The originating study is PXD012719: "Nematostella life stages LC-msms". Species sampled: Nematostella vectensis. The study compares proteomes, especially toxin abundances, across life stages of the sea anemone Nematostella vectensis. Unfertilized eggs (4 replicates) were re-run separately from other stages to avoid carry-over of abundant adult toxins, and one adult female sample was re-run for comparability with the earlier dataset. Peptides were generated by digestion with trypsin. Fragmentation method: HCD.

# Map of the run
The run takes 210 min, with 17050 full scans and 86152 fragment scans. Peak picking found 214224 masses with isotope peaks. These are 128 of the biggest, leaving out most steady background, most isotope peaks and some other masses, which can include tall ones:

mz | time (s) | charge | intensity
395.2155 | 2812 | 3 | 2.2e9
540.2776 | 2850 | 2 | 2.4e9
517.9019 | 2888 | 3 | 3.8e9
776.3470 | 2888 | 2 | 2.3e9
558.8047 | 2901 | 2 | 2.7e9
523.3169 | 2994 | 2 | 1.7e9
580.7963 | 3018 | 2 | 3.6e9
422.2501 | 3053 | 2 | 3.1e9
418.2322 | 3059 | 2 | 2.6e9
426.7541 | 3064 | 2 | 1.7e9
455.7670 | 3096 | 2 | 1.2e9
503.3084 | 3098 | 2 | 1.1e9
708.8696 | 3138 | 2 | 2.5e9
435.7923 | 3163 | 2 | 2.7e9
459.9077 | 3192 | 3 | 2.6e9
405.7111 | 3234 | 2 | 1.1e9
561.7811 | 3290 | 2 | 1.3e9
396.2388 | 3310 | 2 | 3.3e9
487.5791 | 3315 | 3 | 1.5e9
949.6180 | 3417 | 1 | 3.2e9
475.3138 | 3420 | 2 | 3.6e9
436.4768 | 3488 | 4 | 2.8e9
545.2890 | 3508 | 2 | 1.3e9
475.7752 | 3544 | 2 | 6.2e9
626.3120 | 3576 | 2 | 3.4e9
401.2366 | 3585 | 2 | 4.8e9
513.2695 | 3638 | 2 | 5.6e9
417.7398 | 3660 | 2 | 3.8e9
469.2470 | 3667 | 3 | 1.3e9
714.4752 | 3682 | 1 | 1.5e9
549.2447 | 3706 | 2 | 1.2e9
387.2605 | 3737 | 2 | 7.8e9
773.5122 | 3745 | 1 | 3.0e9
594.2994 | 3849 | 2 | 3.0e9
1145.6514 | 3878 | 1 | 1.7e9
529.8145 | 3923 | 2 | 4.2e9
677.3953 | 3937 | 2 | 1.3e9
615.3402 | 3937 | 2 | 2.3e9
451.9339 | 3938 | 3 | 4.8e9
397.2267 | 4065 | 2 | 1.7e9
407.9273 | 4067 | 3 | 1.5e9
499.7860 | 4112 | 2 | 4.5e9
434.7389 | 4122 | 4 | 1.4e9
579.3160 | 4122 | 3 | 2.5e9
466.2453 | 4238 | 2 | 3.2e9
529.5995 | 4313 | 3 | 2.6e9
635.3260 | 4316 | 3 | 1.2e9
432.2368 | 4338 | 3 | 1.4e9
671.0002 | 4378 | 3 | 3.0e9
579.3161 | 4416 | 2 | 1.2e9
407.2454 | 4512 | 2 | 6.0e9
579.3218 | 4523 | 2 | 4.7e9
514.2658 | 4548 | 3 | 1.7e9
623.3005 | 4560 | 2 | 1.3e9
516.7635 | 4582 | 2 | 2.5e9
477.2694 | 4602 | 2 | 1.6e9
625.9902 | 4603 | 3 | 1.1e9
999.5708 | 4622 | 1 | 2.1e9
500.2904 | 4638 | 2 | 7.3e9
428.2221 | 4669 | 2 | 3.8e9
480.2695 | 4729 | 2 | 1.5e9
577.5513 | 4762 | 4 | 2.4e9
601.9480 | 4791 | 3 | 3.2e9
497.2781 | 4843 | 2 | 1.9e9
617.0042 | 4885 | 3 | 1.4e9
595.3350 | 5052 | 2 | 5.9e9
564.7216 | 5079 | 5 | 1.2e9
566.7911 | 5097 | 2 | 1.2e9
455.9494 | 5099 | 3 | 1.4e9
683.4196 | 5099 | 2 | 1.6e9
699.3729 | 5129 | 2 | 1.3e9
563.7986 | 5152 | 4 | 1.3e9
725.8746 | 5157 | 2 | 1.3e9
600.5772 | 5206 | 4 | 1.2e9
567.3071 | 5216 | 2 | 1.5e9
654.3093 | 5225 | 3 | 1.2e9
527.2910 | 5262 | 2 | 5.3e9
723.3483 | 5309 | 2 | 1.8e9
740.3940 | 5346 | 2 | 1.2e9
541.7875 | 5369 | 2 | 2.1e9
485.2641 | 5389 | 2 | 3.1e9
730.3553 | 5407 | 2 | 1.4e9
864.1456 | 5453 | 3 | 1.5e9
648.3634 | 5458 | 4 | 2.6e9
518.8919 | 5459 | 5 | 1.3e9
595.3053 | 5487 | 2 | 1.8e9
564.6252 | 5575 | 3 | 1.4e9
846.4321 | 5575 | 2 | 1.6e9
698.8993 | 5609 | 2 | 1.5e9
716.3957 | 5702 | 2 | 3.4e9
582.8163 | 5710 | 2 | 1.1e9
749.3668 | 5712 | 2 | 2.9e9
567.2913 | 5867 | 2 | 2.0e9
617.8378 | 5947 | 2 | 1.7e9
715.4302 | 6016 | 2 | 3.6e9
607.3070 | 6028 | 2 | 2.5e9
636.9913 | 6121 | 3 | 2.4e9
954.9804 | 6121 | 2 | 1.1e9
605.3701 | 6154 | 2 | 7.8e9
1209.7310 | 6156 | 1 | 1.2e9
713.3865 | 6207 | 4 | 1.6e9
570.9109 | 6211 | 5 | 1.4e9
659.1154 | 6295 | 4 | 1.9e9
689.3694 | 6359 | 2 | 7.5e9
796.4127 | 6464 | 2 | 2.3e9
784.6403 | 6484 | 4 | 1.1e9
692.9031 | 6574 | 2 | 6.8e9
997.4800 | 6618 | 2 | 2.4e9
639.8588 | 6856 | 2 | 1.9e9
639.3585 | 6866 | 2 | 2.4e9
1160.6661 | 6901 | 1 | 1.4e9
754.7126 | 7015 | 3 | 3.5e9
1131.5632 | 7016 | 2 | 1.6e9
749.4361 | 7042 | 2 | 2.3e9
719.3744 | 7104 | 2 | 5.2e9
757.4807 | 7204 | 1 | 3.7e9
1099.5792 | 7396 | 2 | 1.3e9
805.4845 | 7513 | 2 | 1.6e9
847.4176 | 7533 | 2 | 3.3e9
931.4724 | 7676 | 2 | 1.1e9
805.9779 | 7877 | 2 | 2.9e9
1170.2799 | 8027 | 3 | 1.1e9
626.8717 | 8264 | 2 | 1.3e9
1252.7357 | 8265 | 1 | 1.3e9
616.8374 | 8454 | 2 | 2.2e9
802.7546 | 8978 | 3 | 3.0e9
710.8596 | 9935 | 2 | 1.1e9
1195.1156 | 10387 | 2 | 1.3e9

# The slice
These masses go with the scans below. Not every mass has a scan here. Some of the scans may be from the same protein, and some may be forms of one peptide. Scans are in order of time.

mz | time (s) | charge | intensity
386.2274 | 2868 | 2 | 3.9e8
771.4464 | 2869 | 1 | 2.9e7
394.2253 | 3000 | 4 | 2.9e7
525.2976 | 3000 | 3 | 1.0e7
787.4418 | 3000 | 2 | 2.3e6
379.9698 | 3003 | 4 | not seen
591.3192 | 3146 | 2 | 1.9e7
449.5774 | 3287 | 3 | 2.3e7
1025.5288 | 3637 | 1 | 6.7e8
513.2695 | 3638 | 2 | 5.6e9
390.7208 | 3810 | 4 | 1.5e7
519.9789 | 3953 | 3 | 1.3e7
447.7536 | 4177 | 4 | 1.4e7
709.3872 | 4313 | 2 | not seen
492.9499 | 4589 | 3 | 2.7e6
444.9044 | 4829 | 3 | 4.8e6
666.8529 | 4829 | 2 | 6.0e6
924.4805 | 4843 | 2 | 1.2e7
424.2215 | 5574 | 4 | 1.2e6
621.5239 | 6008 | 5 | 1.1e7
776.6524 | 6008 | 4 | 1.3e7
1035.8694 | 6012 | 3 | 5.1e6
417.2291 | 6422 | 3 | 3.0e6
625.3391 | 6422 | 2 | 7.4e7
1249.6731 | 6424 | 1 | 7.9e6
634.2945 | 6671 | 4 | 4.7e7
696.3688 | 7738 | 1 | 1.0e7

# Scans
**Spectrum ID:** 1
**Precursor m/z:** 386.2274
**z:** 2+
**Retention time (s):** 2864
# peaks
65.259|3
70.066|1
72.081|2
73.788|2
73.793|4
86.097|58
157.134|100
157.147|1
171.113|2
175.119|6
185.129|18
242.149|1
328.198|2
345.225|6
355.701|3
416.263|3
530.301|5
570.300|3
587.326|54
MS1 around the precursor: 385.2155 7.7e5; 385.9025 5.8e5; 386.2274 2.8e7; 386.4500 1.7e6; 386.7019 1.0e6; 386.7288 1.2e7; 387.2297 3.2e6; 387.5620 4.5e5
Annotated peaks: y(1) = 175.119, y(3) = 345.225, y(4) = 416.263, y(5) = 530.301, y(6) = 587.326, b(2) = 185.129, b(3) = 242.149, y(3)-NH3 = 328.198, y(6)-NH3 = 570.300, a(2) = 157.134, internal IG = 171.113, L/I immonium = 86.097
Candidates, best first:
- AIGNAGLR, probability 99%

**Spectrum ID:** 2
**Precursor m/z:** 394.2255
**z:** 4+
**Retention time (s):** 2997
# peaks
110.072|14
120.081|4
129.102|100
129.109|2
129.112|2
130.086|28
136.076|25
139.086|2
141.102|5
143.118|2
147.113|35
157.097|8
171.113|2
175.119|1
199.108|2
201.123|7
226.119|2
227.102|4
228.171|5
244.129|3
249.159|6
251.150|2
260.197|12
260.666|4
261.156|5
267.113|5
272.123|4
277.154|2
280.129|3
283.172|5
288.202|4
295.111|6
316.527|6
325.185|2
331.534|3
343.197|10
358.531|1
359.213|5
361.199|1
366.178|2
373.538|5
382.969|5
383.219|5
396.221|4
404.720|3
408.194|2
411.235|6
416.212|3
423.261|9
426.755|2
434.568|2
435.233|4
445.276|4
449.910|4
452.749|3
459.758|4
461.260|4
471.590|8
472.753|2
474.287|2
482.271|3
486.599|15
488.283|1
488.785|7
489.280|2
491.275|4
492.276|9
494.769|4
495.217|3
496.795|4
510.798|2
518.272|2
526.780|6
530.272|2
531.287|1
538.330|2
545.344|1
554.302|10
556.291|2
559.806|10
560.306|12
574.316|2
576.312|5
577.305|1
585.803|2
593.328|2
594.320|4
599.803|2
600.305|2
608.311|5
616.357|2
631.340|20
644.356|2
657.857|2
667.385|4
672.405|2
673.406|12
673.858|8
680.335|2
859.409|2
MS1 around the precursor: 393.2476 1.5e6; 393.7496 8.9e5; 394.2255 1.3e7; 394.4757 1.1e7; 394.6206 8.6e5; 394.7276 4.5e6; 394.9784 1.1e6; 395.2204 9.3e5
Annotated peaks: y(1) = 147.113, y(2) = 260.197, y(3) = 423.261, y(4) = 554.302, y(5) = 667.385, y(6)^2+ = 426.755, y(7)^2+ = 491.275, y(8)^2+ = 559.806, y(8)^3+ = 373.538, y(9)^3+ = 411.235, y(10)^2+ = 673.858, y(11)^3+ = 492.276, b(2) = 228.171, b(3) = 343.197, b(8)^2+ = 510.798, b(9)^2+ = 576.312, y(1)-H2O = 129.102, y(1)-NH3 = 130.086, y(7)-H2O^2+ = 482.271, b(3)-H2O = 325.185, internal DIH = 366.178, internal IMY = 408.194, internal DIHE = 495.217, H immonium = 110.072, Y immonium = 136.076, y(8)^2+ isotope = 560.306
Candidates, best first:
- VKDIHEK[Carbamidomethyl]IMYIK, probability 85%

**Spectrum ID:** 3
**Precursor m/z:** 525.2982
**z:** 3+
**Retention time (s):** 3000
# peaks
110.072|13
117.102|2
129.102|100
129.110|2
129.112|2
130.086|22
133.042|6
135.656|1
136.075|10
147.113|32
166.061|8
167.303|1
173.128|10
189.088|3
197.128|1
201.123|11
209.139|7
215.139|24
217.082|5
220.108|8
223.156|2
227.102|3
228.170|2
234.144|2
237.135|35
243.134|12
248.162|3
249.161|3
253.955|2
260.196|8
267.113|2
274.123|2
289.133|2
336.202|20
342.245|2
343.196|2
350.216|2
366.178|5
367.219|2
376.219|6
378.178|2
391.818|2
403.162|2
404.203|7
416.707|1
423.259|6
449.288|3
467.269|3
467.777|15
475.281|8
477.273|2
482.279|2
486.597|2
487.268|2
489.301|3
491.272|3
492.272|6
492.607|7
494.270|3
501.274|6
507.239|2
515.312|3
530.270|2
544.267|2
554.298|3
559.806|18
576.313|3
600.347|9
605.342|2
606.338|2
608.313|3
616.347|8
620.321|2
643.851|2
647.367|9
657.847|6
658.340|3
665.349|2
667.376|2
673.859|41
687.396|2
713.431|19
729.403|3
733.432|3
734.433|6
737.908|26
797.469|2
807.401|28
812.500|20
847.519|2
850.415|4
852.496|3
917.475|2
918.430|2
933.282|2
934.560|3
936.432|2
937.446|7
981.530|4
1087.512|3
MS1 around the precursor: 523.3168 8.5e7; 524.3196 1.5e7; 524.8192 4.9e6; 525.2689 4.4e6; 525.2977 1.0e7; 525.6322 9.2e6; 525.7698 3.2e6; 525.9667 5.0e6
The same neutral mass as scan 2, in a different charge state and at about the same time. The peaks in common include scan 2's y(2), y(3), y(4), y(5), y(7)^2+, y(8)^2+, y(10)^2+ and y(11)^3+.
Annotated peaks: y(1) = 147.113, y(2) = 260.196, y(3) = 423.259, y(4) = 554.298, y(5) = 667.376, y(6) = 852.496, y(7) = 981.530, y(7)^2+ = 491.272, y(8)^2+ = 559.806, y(9)^2+ = 616.347, y(10)^2+ = 673.859, y(11)^2+ = 737.908, y(11)^3+ = 492.272, b(2) = 228.170, b(3) = 343.196, b(9)^2+ = 576.313, b(10)^2+ = 657.847, y(1)-H2O = 129.102, y(1)-NH3 = 130.086, y(10)-NH3^2+ = 665.349, y(11)-NH3^2+ = 729.403, internal DIH = 366.178, internal KDIH = 494.270, H immonium = 110.072, Y immonium = 136.075, y(11)^3+ isotope = 492.607
Candidates, best first:
- VKDIHEK[Carbamidomethyl]IMYIK, probability 85%

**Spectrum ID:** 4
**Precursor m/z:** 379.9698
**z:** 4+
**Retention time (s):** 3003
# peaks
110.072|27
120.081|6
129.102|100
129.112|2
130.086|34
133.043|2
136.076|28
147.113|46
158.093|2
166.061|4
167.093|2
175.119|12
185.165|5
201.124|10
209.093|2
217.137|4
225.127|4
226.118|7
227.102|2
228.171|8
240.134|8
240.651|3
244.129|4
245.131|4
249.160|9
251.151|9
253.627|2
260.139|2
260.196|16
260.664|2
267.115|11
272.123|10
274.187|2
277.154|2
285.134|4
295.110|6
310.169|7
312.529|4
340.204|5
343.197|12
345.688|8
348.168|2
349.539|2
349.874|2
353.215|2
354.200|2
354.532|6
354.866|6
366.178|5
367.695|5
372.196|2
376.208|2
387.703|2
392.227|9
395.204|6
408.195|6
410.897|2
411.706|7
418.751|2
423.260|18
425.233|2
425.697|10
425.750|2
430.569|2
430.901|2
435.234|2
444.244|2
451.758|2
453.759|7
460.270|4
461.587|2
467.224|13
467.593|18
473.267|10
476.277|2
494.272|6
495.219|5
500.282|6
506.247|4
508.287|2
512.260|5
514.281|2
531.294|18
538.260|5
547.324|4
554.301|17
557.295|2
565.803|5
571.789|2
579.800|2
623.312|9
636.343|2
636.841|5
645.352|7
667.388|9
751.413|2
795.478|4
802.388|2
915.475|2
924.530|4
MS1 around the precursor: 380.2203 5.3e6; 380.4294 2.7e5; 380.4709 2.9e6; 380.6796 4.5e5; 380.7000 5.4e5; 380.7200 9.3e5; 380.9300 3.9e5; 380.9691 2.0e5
Compared with scan 3, the neutral mass is about 57.02 Da lighter. Shared peaks include that scan's b(2), b(3), y(1), y(2), y(3), y(4) and y(5). Shifted by that mass, divided by the ion's charge: scan 3's y(6) to 795.478, y(8)^2+ to 531.294, y(10)^2+ to 645.352, y(11)^3+ to 473.267.
Annotated peaks: y(1) = 147.113, y(2) = 260.196, y(3) = 423.260, y(4) = 554.301, y(5) = 667.388, y(6) = 795.478, y(7) = 924.530, y(8)^2+ = 531.294, y(8)^3+ = 354.532, y(9)^3+ = 392.227, y(10)^2+ = 645.352, y(10)^3+ = 430.569, y(11)^3+ = 473.267, b(2) = 228.171, b(3) = 343.197, y(1)-H2O = 129.102, y(1)-NH3 = 130.086, y(7)-H2O^2+ = 453.759, y(10)-H2O^2+ = 636.343, y(10)-NH3^2+ = 636.841, internal DIH = 366.178, internal HEK = 395.204, internal IMY = 408.195, internal KDIH = 494.272, internal DIHE = 495.219, internal IHEK = 508.287, H immonium = 110.072, Y immonium = 136.076, y(8)^3+ isotope = 354.866, y(10)^3+ isotope = 430.901
Candidates, best first:
- VKDIHEKIMYIK, probability 99%

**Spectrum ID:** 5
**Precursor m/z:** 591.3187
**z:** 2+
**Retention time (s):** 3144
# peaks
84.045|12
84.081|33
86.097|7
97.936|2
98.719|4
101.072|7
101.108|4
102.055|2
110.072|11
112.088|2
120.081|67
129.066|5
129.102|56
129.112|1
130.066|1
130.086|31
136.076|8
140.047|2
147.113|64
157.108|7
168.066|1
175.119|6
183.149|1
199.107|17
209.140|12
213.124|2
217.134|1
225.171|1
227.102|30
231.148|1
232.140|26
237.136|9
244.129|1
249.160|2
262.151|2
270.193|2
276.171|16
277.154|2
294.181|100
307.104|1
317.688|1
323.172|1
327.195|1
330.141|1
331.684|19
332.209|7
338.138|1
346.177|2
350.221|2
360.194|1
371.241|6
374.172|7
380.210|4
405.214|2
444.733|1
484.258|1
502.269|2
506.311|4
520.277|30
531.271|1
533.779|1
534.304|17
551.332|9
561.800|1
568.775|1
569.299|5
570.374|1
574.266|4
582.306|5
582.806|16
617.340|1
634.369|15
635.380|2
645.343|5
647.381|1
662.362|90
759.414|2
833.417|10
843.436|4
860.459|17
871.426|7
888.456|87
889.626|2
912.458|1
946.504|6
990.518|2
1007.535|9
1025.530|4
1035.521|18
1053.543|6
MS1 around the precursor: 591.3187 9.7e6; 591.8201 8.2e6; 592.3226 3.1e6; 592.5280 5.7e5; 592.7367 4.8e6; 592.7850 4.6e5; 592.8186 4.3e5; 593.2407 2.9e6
Annotated peaks: y(1) = 147.113, y(2) = 294.181, y(4) = 520.277, y(8) = 1025.530, b(2) = 270.193, b(3) = 371.241, b(4) = 534.304, b(5) = 662.362, b(5)^2+ = 331.684, b(6) = 759.414, b(6)^2+ = 380.210, b(7) = 888.456, b(7)^2+ = 444.733, b(8) = 1035.521, y(1)-H2O = 129.102, y(1)-NH3 = 130.086, y(2)-H2O = 276.171, y(2)-NH3 = 277.154, y(3)-H2O = 405.214, y(4)-H2O = 502.269, b(5)-NH3^2+ = 323.172, b(7)-NH3 = 871.426, a(1) = 129.112, a(4) = 506.311, a(5) = 634.369, a(7) = 860.459, a(8) = 1007.535, prec-NH3^2+ = 582.806, internal PE-CO = 199.107, internal PE = 227.102, internal PEF = 374.172, E-H2O immonium = 84.045, K-NH3 immonium = 84.081, L/I immonium = 86.097, Q immonium = 101.072, K immonium = 101.108, E immonium = 102.055, R-NH3 immonium = 112.088, F immonium = 120.081, Y immonium = 136.076
Candidates, best first:
- RITYQPEFK, probability 99%

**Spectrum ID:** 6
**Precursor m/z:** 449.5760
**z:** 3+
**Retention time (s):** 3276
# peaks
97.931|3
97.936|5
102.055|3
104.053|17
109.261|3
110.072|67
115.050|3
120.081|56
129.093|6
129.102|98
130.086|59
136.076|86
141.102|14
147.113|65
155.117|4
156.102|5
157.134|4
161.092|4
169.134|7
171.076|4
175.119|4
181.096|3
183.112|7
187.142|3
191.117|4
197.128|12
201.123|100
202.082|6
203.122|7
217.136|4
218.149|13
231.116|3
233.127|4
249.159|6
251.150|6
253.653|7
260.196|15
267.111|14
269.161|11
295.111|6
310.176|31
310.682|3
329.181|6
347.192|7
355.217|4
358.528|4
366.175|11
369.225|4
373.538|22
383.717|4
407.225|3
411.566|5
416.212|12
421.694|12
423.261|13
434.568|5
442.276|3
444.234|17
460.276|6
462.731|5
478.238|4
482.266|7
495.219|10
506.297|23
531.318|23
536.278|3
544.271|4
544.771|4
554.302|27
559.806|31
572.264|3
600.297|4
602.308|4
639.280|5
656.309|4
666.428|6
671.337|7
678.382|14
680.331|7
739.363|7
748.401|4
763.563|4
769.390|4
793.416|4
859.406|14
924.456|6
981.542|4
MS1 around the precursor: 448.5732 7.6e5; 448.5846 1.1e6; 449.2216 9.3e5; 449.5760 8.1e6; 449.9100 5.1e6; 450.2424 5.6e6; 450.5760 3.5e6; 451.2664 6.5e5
Compared with scan 4, the neutral mass is about 170.14 Da lighter. Recurring here: scan 4's y(1), y(2), y(3) and y(4).
Annotated peaks: y(1) = 147.113, y(2) = 260.196, y(3) = 423.261, y(4) = 554.302, y(7) = 981.542, y(8)^2+ = 559.806, y(8)^3+ = 373.538, b(3) = 366.175, b(4) = 495.219, b(5) = 680.331, b(6) = 793.416, b(7) = 924.456, b(7)^2+ = 462.731, b(8)^2+ = 544.271, y(1)-H2O = 129.102, y(1)-NH3 = 130.086, y(7)-H2O^2+ = 482.266, a(2) = 201.123, internal IH = 251.150, internal MY = 295.111, E immonium = 102.055, M immonium = 104.053, H immonium = 110.072, Y immonium = 136.076, b(8)^2+ isotope = 544.771
Candidates, best first:
- DIHEK[Carbamidomethyl]IMYIK, probability 75%

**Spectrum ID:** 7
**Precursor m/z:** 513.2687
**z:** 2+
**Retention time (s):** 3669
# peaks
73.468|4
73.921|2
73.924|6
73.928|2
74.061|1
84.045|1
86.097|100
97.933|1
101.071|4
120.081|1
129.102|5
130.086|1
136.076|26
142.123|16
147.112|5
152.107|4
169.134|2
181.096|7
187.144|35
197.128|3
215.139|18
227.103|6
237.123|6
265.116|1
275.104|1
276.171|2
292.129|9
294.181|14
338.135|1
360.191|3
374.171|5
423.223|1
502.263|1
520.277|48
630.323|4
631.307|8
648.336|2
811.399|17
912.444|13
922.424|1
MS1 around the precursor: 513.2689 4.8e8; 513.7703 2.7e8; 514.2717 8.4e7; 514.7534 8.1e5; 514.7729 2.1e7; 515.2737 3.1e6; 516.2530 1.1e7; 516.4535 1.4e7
Against scan 5, the neutral mass is about 156.10 Da lighter. Shared peaks include scan 5's y(1), y(2) and y(4). Shifted by that mass: scan 5's b(3) to 215.139 (b(2) here).
Annotated peaks: y(1) = 147.112, y(2) = 294.181, y(3) = 423.223, y(4) = 520.277, y(5) = 648.336, y(6) = 811.399, y(7) = 912.444, b(2) = 215.139, y(1)-H2O = 129.102, y(1)-NH3 = 130.086, y(2)-H2O = 276.171, y(4)-H2O = 502.263, y(5)-H2O = 630.323, y(5)-NH3 = 631.307, b(2)-H2O = 197.128, b(3)-H2O = 360.191, a(2) = 187.144, internal PE = 227.103, internal TY-CO = 237.123, internal TY = 265.116, internal YQ = 292.129, internal PEF = 374.171, T immonium = 74.061, E-H2O immonium = 84.045, L/I immonium = 86.097, Q immonium = 101.071, F immonium = 120.081, Y immonium = 136.076
Candidates, best first:
- ITYQPEFK, probability 99%

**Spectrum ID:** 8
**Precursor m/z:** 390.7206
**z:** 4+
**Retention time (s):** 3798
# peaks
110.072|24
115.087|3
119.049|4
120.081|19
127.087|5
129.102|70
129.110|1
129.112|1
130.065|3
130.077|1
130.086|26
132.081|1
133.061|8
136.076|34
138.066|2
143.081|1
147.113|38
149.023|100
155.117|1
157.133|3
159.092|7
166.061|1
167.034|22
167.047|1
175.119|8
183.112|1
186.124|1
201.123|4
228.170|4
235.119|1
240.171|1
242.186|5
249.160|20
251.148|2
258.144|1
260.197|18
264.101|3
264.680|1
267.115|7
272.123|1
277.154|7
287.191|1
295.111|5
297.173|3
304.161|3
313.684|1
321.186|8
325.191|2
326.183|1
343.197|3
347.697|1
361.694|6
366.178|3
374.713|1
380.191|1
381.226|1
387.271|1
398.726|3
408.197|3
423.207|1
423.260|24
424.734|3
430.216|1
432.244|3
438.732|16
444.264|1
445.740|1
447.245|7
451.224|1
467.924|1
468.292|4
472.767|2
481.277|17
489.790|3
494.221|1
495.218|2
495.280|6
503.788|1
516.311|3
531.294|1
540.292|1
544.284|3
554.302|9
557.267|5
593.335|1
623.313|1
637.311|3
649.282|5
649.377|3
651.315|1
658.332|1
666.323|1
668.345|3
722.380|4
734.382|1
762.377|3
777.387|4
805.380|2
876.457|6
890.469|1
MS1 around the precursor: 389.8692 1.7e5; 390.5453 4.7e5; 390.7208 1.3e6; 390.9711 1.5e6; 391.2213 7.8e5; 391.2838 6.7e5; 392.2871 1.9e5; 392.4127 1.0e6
Annotated peaks: none
Candidates, best first: no peptide assigned

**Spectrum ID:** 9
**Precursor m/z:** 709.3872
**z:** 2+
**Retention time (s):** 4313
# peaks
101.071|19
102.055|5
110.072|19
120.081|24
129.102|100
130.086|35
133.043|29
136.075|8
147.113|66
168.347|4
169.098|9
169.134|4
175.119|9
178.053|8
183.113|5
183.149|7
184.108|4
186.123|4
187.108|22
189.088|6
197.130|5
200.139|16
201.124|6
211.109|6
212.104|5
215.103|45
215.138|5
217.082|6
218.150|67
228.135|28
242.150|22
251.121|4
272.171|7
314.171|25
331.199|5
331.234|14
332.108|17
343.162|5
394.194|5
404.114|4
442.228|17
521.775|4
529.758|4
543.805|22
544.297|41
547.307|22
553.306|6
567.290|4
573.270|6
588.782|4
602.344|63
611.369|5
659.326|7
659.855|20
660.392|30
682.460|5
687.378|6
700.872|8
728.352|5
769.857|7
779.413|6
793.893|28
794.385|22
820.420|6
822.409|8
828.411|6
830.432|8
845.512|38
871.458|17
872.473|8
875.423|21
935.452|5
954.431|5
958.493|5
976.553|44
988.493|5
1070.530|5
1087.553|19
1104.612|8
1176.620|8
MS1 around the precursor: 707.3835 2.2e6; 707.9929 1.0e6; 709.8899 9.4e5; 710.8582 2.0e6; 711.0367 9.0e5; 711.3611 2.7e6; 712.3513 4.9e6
Annotated peaks: y(1) = 147.113, y(2) = 218.150, y(3) = 331.234, y(5) = 547.307, y(6) = 660.392, y(7) = 845.512, y(8) = 976.553, y(9) = 1104.612, y(10)^2+ = 602.344, y(11)^2+ = 659.855, b(2) = 215.103, b(3) = 314.171, b(4) = 442.228, b(5) = 573.270, b(7) = 871.458, b(8) = 958.493, b(9) = 1087.553, y(1)-H2O = 129.102, y(1)-NH3 = 130.086, y(2)-H2O = 200.139, y(2)-NH3 = 201.124, y(9)-H2O^2+ = 543.805, y(9)-NH3^2+ = 544.297, b(9)-NH3 = 1070.530, a(2) = 187.108, prec-NH3^2+ = 700.872, internal SE-CO = 189.088, internal SE = 217.082, internal VQ = 228.135, internal DVQ = 343.162, Q immonium = 101.071, E immonium = 102.055
Candidates, best first:
- VDVQMK[Carbamidomethyl]LSEIAK, probability 90%

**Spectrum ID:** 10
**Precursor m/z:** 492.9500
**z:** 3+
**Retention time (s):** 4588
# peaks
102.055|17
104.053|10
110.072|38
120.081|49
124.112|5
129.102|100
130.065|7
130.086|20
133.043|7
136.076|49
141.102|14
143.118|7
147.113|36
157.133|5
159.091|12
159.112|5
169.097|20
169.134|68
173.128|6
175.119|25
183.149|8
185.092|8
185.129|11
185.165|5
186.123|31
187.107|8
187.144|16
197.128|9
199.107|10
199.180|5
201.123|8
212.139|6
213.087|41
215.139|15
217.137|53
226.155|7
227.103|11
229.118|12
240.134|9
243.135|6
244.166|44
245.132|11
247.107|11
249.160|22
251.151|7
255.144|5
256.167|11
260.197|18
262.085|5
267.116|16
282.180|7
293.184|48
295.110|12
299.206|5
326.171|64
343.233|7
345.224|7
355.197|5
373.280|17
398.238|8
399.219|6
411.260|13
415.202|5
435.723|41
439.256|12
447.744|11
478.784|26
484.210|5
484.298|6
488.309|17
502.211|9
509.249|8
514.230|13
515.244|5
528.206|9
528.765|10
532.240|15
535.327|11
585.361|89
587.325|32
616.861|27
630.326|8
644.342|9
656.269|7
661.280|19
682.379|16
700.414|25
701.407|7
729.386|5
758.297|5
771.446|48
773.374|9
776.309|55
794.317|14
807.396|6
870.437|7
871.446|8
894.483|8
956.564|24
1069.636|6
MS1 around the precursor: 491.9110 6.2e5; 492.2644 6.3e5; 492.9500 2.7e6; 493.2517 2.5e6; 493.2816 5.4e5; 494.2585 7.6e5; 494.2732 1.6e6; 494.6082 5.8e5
Against scan 1, the neutral mass is about 705.39 Da heavier. Recurring here: scan 1's y(1), y(3) and y(6).
Annotated peaks: y(1) = 175.119, y(3) = 345.224, y(6) = 587.325, y(7) = 700.414, y(8) = 771.446, y(9) = 956.564, y(9)^2+ = 478.784, y(10)^2+ = 535.327, y(11)^2+ = 616.861, y(12)^2+ = 682.379, b(2) = 245.132, a(2) = 217.137, M immonium = 104.053, Y immonium = 136.076
Candidates, best first:
- IMYIK[Carbamidomethyl]AIGNAGLR, probability 90%

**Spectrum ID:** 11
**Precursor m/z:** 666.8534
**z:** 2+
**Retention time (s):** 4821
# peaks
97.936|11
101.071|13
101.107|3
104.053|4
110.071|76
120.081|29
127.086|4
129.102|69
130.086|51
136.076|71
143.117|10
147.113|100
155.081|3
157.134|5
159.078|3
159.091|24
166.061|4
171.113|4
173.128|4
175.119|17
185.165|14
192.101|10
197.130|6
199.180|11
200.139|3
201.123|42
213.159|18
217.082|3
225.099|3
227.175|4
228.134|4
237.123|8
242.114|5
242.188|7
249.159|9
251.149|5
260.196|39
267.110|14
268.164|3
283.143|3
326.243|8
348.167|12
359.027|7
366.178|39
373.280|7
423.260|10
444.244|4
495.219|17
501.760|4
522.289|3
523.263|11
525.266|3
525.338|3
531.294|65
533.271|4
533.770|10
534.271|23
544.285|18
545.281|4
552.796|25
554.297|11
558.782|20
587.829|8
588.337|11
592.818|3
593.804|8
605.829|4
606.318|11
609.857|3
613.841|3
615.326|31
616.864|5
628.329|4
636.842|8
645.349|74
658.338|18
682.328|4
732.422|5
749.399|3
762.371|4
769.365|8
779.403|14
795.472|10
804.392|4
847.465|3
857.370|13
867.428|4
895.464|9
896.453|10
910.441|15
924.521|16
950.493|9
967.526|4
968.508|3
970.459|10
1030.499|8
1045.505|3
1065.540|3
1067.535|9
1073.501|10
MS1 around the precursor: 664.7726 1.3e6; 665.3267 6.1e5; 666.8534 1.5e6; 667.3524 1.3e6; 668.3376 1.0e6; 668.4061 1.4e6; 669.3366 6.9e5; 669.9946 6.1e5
Compared with scan 4, the neutral mass is about 184.16 Da lighter. Shared peaks include scan 4's y(1), y(2), y(3) and y(4).
Annotated peaks: y(1) = 147.113, y(2) = 260.196, y(3) = 423.260, y(4) = 554.297, y(7) = 967.526, y(8)^2+ = 552.796, b(3) = 366.178, b(4) = 495.219, b(6) = 779.403, b(7) = 910.441, b(8) = 1073.501, b(9)^2+ = 593.804, y(1)-H2O = 129.102, y(1)-NH3 = 130.086, y(2)-H2O = 242.188, y(7)-NH3 = 950.493, y(8)-NH3^2+ = 544.285, b(3)-H2O = 348.167, b(6)-NH3 = 762.371, a(2) = 201.123, a(8) = 1045.505, prec-NH3^2+ = 658.338, internal IH = 251.149, internal HE = 267.110, K immonium = 101.107, M immonium = 104.053, H immonium = 110.071, Y immonium = 136.076
Candidates, best first:
- DIHEK[Carbamyl]IMYIK, probability 85%

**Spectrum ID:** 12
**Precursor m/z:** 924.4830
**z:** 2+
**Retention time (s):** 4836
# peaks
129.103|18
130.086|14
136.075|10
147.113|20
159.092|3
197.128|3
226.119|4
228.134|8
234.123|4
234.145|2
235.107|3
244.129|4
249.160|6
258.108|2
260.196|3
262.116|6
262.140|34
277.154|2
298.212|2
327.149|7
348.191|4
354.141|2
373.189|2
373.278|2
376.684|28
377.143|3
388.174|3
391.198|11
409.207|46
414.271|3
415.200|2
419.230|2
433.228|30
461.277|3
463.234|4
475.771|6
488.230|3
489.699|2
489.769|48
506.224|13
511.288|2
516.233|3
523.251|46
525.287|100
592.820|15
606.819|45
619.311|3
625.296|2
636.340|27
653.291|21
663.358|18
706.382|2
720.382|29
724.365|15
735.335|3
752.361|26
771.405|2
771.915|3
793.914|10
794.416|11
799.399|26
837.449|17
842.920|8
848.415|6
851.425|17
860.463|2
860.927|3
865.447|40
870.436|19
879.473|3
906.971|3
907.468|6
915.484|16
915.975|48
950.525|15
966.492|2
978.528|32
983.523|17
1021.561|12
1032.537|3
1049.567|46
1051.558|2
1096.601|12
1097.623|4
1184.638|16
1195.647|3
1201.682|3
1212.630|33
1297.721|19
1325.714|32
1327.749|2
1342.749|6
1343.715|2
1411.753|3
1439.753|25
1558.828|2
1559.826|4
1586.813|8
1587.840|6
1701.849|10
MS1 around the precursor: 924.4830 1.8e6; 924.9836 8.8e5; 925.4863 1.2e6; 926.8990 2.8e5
Annotated peaks: y(1) = 147.113, y(2) = 262.140, y(3) = 409.207, y(4) = 523.251, y(5) = 636.340, y(6) = 799.399, y(7) = 870.436, y(8) = 983.523, y(9) = 1096.601, b(3) = 388.174, b(4) = 516.233, b(5) = 653.291, b(6) = 752.361, b(7) = 865.447, b(7)^2+ = 433.228, b(8) = 978.528, b(8)^2+ = 489.769, b(9) = 1049.567, b(9)^2+ = 525.287, b(10) = 1212.630, b(10)^2+ = 606.819, b(11) = 1325.714, b(11)^2+ = 663.358, b(12) = 1439.753, b(12)^2+ = 720.382, b(13) = 1586.813, b(13)^2+ = 793.914, b(14) = 1701.849, b(14)^2+ = 851.425, y(1)-H2O = 129.103, y(1)-NH3 = 130.086, y(2)-H2O = 244.129, y(3)-H2O = 391.198, y(4)-NH3 = 506.224, y(5)-NH3 = 619.311, y(8)-NH3 = 966.492, b(6)-NH3 = 735.335, b(7)-NH3 = 848.415, b(9)-NH3 = 1032.537, b(14)-NH3^2+ = 842.920, a(5) = 625.296, a(6) = 724.365, a(7) = 837.449, a(10) = 1184.638, a(11) = 1297.721, a(12) = 1411.753, a(13) = 1558.828, prec-H2O^2+ = 915.484, prec-NH3^2+ = 915.975, internal LN = 228.134, internal NF-CO = 234.123, internal AY = 235.107, internal YL-CO = 249.160, internal NF = 262.116, internal YL = 277.154, internal ILA = 298.212, internal LAY = 348.191, internal NFD = 377.143, internal ILAY = 461.277, Y immonium = 136.075, b(13)^2+ isotope = 794.416, a(13) isotope = 1559.826
Candidates, best first:
- RAC[Carbamidomethyl]QHVILAYLNFDK, probability 99%

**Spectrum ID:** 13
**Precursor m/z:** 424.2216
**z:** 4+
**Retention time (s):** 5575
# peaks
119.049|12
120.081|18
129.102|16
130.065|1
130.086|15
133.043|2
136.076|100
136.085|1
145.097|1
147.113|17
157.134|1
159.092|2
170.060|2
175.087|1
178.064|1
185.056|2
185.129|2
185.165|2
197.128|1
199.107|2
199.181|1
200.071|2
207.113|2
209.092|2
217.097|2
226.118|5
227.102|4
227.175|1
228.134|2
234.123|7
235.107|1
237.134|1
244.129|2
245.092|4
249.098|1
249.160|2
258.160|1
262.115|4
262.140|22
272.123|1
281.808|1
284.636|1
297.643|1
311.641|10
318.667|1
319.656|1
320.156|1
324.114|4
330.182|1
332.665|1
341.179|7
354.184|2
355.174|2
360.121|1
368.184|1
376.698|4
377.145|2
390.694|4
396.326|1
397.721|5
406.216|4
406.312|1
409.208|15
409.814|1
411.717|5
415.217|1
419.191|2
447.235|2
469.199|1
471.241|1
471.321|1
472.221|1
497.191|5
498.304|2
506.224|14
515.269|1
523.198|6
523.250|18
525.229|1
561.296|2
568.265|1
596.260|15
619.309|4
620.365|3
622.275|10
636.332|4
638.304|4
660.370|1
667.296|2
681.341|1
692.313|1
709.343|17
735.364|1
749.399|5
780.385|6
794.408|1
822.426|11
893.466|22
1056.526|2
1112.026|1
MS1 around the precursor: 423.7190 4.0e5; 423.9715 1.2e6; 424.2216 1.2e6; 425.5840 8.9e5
Annotated peaks: y(1) = 147.113, y(2) = 262.140, y(3) = 409.208, y(4) = 523.250, y(5) = 636.332, y(5)^2+ = 318.667, b(4) = 497.191, b(4)^2+ = 249.098, b(5) = 596.260, b(6) = 709.343, b(6)^2+ = 355.174, b(7) = 822.426, b(7)^2+ = 411.717, b(8) = 893.466, b(8)^2+ = 447.235, b(9) = 1056.526, y(1)-H2O = 129.102, y(1)-NH3 = 130.086, y(2)-H2O = 244.129, y(4)-NH3 = 506.224, y(5)-NH3 = 619.309, b(6)-NH3 = 692.313, a(4) = 469.199, a(5) = 568.265, internal LA-CO = 157.134, internal LA = 185.129, internal IL-CO = 199.181, internal AY-CO = 207.113, internal IL = 227.175, internal LN = 228.134, internal AY = 235.107, internal HV = 237.134, internal NFD = 377.145, F immonium = 120.081, C(cam) immonium = 133.043, Y immonium = 136.076
Candidates, best first:
- AC[Carbamidomethyl]QHVILAYLNFDK isolated at M+2, probability 99%

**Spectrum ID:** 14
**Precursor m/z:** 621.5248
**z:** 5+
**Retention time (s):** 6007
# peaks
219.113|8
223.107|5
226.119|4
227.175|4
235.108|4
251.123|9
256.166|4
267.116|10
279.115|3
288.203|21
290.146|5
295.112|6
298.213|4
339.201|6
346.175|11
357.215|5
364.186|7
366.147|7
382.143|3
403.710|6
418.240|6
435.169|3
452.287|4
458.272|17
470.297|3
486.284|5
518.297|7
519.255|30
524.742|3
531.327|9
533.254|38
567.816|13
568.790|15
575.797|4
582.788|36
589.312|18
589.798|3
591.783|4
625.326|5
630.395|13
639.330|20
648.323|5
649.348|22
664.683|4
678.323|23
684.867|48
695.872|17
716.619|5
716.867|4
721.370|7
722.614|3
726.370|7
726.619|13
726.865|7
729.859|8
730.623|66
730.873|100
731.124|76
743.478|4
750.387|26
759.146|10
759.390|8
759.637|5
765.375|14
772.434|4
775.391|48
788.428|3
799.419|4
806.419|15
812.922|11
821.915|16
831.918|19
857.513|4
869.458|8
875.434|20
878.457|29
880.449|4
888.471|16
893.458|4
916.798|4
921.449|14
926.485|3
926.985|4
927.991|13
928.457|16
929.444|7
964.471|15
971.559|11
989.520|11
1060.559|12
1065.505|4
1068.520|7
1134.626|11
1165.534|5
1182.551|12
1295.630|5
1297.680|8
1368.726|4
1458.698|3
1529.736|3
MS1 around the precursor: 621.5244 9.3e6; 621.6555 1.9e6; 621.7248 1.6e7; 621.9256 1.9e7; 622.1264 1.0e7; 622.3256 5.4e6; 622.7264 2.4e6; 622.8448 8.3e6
Annotated peaks: y(2) = 288.203, y(4) = 518.297, y(5) = 678.323, y(6) = 806.419, y(6)^2+ = 403.710, y(7) = 921.449, y(8) = 1068.520, y(9) = 1182.551, y(9)^2+ = 591.783, y(10) = 1295.630, y(10)^2+ = 648.323, y(11) = 1458.698, y(11)^2+ = 729.859, y(12) = 1529.736, y(12)^2+ = 765.375, y(13)^2+ = 821.915, y(14)^2+ = 878.457, y(15)^2+ = 927.991, y(16)^3+ = 664.683, y(17)^2+ = 1060.559, y(23)^3+ = 916.798, y(9)-NH3 = 1165.534, y(10)-H2O^2+ = 639.330, y(13)-H2O^2+ = 812.922, y(14)-H2O^2+ = 869.458, internal ILA = 298.213
Candidates, best first:
- AIGNAGLRAC[Carbamidomethyl]QHVILAYLNFDKC[Carbamidomethyl]TELR, probability 99%

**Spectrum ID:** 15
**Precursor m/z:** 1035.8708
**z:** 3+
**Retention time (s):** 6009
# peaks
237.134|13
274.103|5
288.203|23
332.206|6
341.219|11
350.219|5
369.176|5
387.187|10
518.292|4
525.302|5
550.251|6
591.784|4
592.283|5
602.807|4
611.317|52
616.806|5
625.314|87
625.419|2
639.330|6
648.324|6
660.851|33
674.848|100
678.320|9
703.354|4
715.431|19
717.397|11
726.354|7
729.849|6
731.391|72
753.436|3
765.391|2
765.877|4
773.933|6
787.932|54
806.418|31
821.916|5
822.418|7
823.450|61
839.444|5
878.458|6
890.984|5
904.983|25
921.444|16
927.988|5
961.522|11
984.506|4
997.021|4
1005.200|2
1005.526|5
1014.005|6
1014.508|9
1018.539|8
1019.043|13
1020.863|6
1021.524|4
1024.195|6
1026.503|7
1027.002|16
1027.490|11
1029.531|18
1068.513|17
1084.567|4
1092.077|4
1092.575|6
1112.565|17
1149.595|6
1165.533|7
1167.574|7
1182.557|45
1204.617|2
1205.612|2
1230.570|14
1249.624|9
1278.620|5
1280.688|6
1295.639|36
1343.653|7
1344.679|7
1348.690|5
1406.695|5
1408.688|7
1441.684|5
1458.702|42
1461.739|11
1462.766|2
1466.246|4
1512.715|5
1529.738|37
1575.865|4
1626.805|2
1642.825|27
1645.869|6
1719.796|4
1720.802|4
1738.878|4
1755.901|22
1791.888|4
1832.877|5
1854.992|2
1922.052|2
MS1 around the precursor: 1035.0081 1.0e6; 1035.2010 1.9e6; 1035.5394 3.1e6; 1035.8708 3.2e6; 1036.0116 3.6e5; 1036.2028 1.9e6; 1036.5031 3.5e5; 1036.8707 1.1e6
Annotated peaks: y(2) = 288.203, y(4) = 518.292, y(5) = 678.320, y(6) = 806.418, y(7) = 921.444, y(8) = 1068.513, y(9) = 1182.557, y(9)^2+ = 591.784, y(10) = 1295.639, y(10)^2+ = 648.324, y(11) = 1458.702, y(11)^2+ = 729.849, y(12) = 1529.738, y(13) = 1642.825, y(13)^2+ = 821.916, y(14) = 1755.901, y(14)^2+ = 878.458, y(15) = 1854.992, y(15)^2+ = 927.988, b(8) = 753.436, b(10) = 984.506, b(11) = 1112.565, b(12) = 1249.624, b(12)^2+ = 625.314, b(13) = 1348.690, b(13)^2+ = 674.848, b(14)^2+ = 731.391, b(15)^2+ = 787.932, b(16)^2+ = 823.450, b(17)^2+ = 904.983, b(18) = 1922.052, b(18)^2+ = 961.522, b(19)^2+ = 1018.539, b(20)^2+ = 1092.077, b(21)^2+ = 1149.595, b(25)^2+ = 1408.688, y(9)-NH3 = 1165.533, y(10)-NH3 = 1278.620, y(11)-NH3 = 1441.684, y(12)-NH3 = 1512.715, y(14)-NH3 = 1738.878, y(19)-NH3^2+ = 1167.574, b(12)-NH3^2+ = 616.806, a(11) = 1084.567, prec-NH3^3+ = 1029.531, internal HV = 237.134, internal HVI = 350.219, y(9)^2+ isotope = 592.283, y(13)^2+ isotope = 822.418, b(19)^2+ isotope = 1019.043, b(20)^2+ isotope = 1092.575
Candidates, best first:
- AIGNAGLRAC[Carbamidomethyl]QHVILAYLNFDKC[Carbamidomethyl]TELR isolated at M+2, probability 99%

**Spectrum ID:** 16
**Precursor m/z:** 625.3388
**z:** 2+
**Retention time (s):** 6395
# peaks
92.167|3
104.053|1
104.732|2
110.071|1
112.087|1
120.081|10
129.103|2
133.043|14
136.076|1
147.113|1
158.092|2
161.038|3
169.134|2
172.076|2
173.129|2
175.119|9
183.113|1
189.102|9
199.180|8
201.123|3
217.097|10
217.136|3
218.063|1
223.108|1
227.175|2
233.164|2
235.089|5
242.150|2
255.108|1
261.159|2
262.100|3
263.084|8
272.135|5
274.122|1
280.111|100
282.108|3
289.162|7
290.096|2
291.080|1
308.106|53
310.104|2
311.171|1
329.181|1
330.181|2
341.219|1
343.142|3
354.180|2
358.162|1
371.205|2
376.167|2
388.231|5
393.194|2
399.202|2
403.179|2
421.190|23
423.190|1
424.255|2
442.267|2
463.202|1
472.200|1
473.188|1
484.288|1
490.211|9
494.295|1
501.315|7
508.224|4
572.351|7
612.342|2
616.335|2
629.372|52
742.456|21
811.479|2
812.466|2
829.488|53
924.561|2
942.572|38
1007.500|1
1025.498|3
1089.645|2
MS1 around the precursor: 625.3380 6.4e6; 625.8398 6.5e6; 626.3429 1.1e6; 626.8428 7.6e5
Annotated peaks: y(1) = 175.119, y(2) = 289.162, y(3) = 388.231, y(4) = 501.315, y(5) = 572.351, y(6) = 629.372, y(7) = 742.456, y(8) = 829.488, y(9) = 942.572, y(10) = 1089.645, b(2) = 308.106, b(3) = 421.190, b(4) = 508.224, y(1)-NH3 = 158.092, y(2)-NH3 = 272.135, y(3)-NH3 = 371.205, y(4)-NH3 = 484.288, y(6)-NH3 = 612.342, y(8)-H2O = 811.479, y(8)-NH3 = 812.466, y(9)-H2O = 924.561, b(2)-H2O = 290.096, b(3)-H2O = 403.179, b(4)-H2O = 490.211, a(1) = 133.043, a(2) = 280.111, a(3) = 393.194, prec-H2O^2+ = 616.335, internal LS-CO = 173.129, internal LS-H2O = 183.113, internal LS = 201.123, internal FL-CO = 233.164, internal LGA = 242.150, internal FL = 261.159, internal SLGA = 329.181, internal GALV = 341.219, R-NH3 immonium = 112.087, F immonium = 120.081
Candidates, best first:
- C[Carbamidomethyl]FLSLGALVNR, probability 99%

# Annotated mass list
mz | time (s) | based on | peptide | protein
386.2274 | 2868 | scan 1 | AIGNAGLR | Vitellogenin (A7S177)
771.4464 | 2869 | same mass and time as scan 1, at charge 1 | AIGNAGLR | Vitellogenin (A7S177)
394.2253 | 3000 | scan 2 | VKDIHEK[Carbamidomethyl]IMYIK | Vitellogenin (A7S177)
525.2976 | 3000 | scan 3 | VKDIHEK[Carbamidomethyl]IMYIK | Vitellogenin (A7S177)
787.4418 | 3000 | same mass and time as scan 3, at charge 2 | VKDIHEK[Carbamidomethyl]IMYIK | Vitellogenin (A7S177)
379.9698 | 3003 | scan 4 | VKDIHEKIMYIK | Vitellogenin (A7S177)
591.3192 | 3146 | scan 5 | RITYQPEFK | Vitellogenin (A7S177)
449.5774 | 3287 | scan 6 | DIHEK[Carbamidomethyl]IMYIK (uncertain) | Vitellogenin (A7S177), if the peptide is right
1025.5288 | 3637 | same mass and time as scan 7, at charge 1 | ITYQPEFK | Vitellogenin (A7S177)
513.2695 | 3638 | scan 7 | ITYQPEFK | Vitellogenin (A7S177)
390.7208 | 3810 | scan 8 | unassigned | -
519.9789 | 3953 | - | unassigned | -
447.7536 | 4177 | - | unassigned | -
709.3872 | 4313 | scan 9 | VDVQMK[Carbamidomethyl]LSEIAK | Vitellogenin (A7S177)
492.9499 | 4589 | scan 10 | IMYIK[Carbamidomethyl]AIGNAGLR | Vitellogenin (A7S177)
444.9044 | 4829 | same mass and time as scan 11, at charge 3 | DIHEK[Carbamyl]IMYIK | Vitellogenin (A7S177)
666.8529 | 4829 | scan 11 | DIHEK[Carbamyl]IMYIK | Vitellogenin (A7S177)
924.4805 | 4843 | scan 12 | RAC[Carbamidomethyl]QHVILAYLNFDK | Vitellogenin (A7S177)
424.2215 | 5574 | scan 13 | AC[Carbamidomethyl]QHVILAYLNFDK isolated at M+2 | Vitellogenin (A7S177)
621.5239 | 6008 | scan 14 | AIGNAGLRAC[Carbamidomethyl]QHVILAYLNFDKC[Carbamidomethyl]TELR | Vitellogenin (A7S177)
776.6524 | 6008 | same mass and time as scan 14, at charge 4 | AIGNAGLRAC[Carbamidomethyl]QHVILAYLNFDKC[Carbamidomethyl]TELR | Vitellogenin (A7S177)
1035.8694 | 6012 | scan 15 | AIGNAGLRAC[Carbamidomethyl]QHVILAYLNFDKC[Carbamidomethyl]TELR isolated at M+2 | Vitellogenin (A7S177)
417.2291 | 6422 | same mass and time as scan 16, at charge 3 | C[Carbamidomethyl]FLSLGALVNR | Vitellogenin (A7S177)
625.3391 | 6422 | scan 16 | C[Carbamidomethyl]FLSLGALVNR | Vitellogenin (A7S177)
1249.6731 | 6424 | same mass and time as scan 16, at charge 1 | C[Carbamidomethyl]FLSLGALVNR | Vitellogenin (A7S177)
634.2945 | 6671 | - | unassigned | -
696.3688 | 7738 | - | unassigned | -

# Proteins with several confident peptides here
- Scans 1, 2, 3, 4, 5, 7, 9, 10, 11, 12, 13, 14, 15 and 16: 11 peptides of Vitellogenin (NEMVEDRAFT_v1g205229, A7S177). These scans cover residues 516-534, 537-548 and 557-595 of its 1488 residues. Scan 6 may belong here too.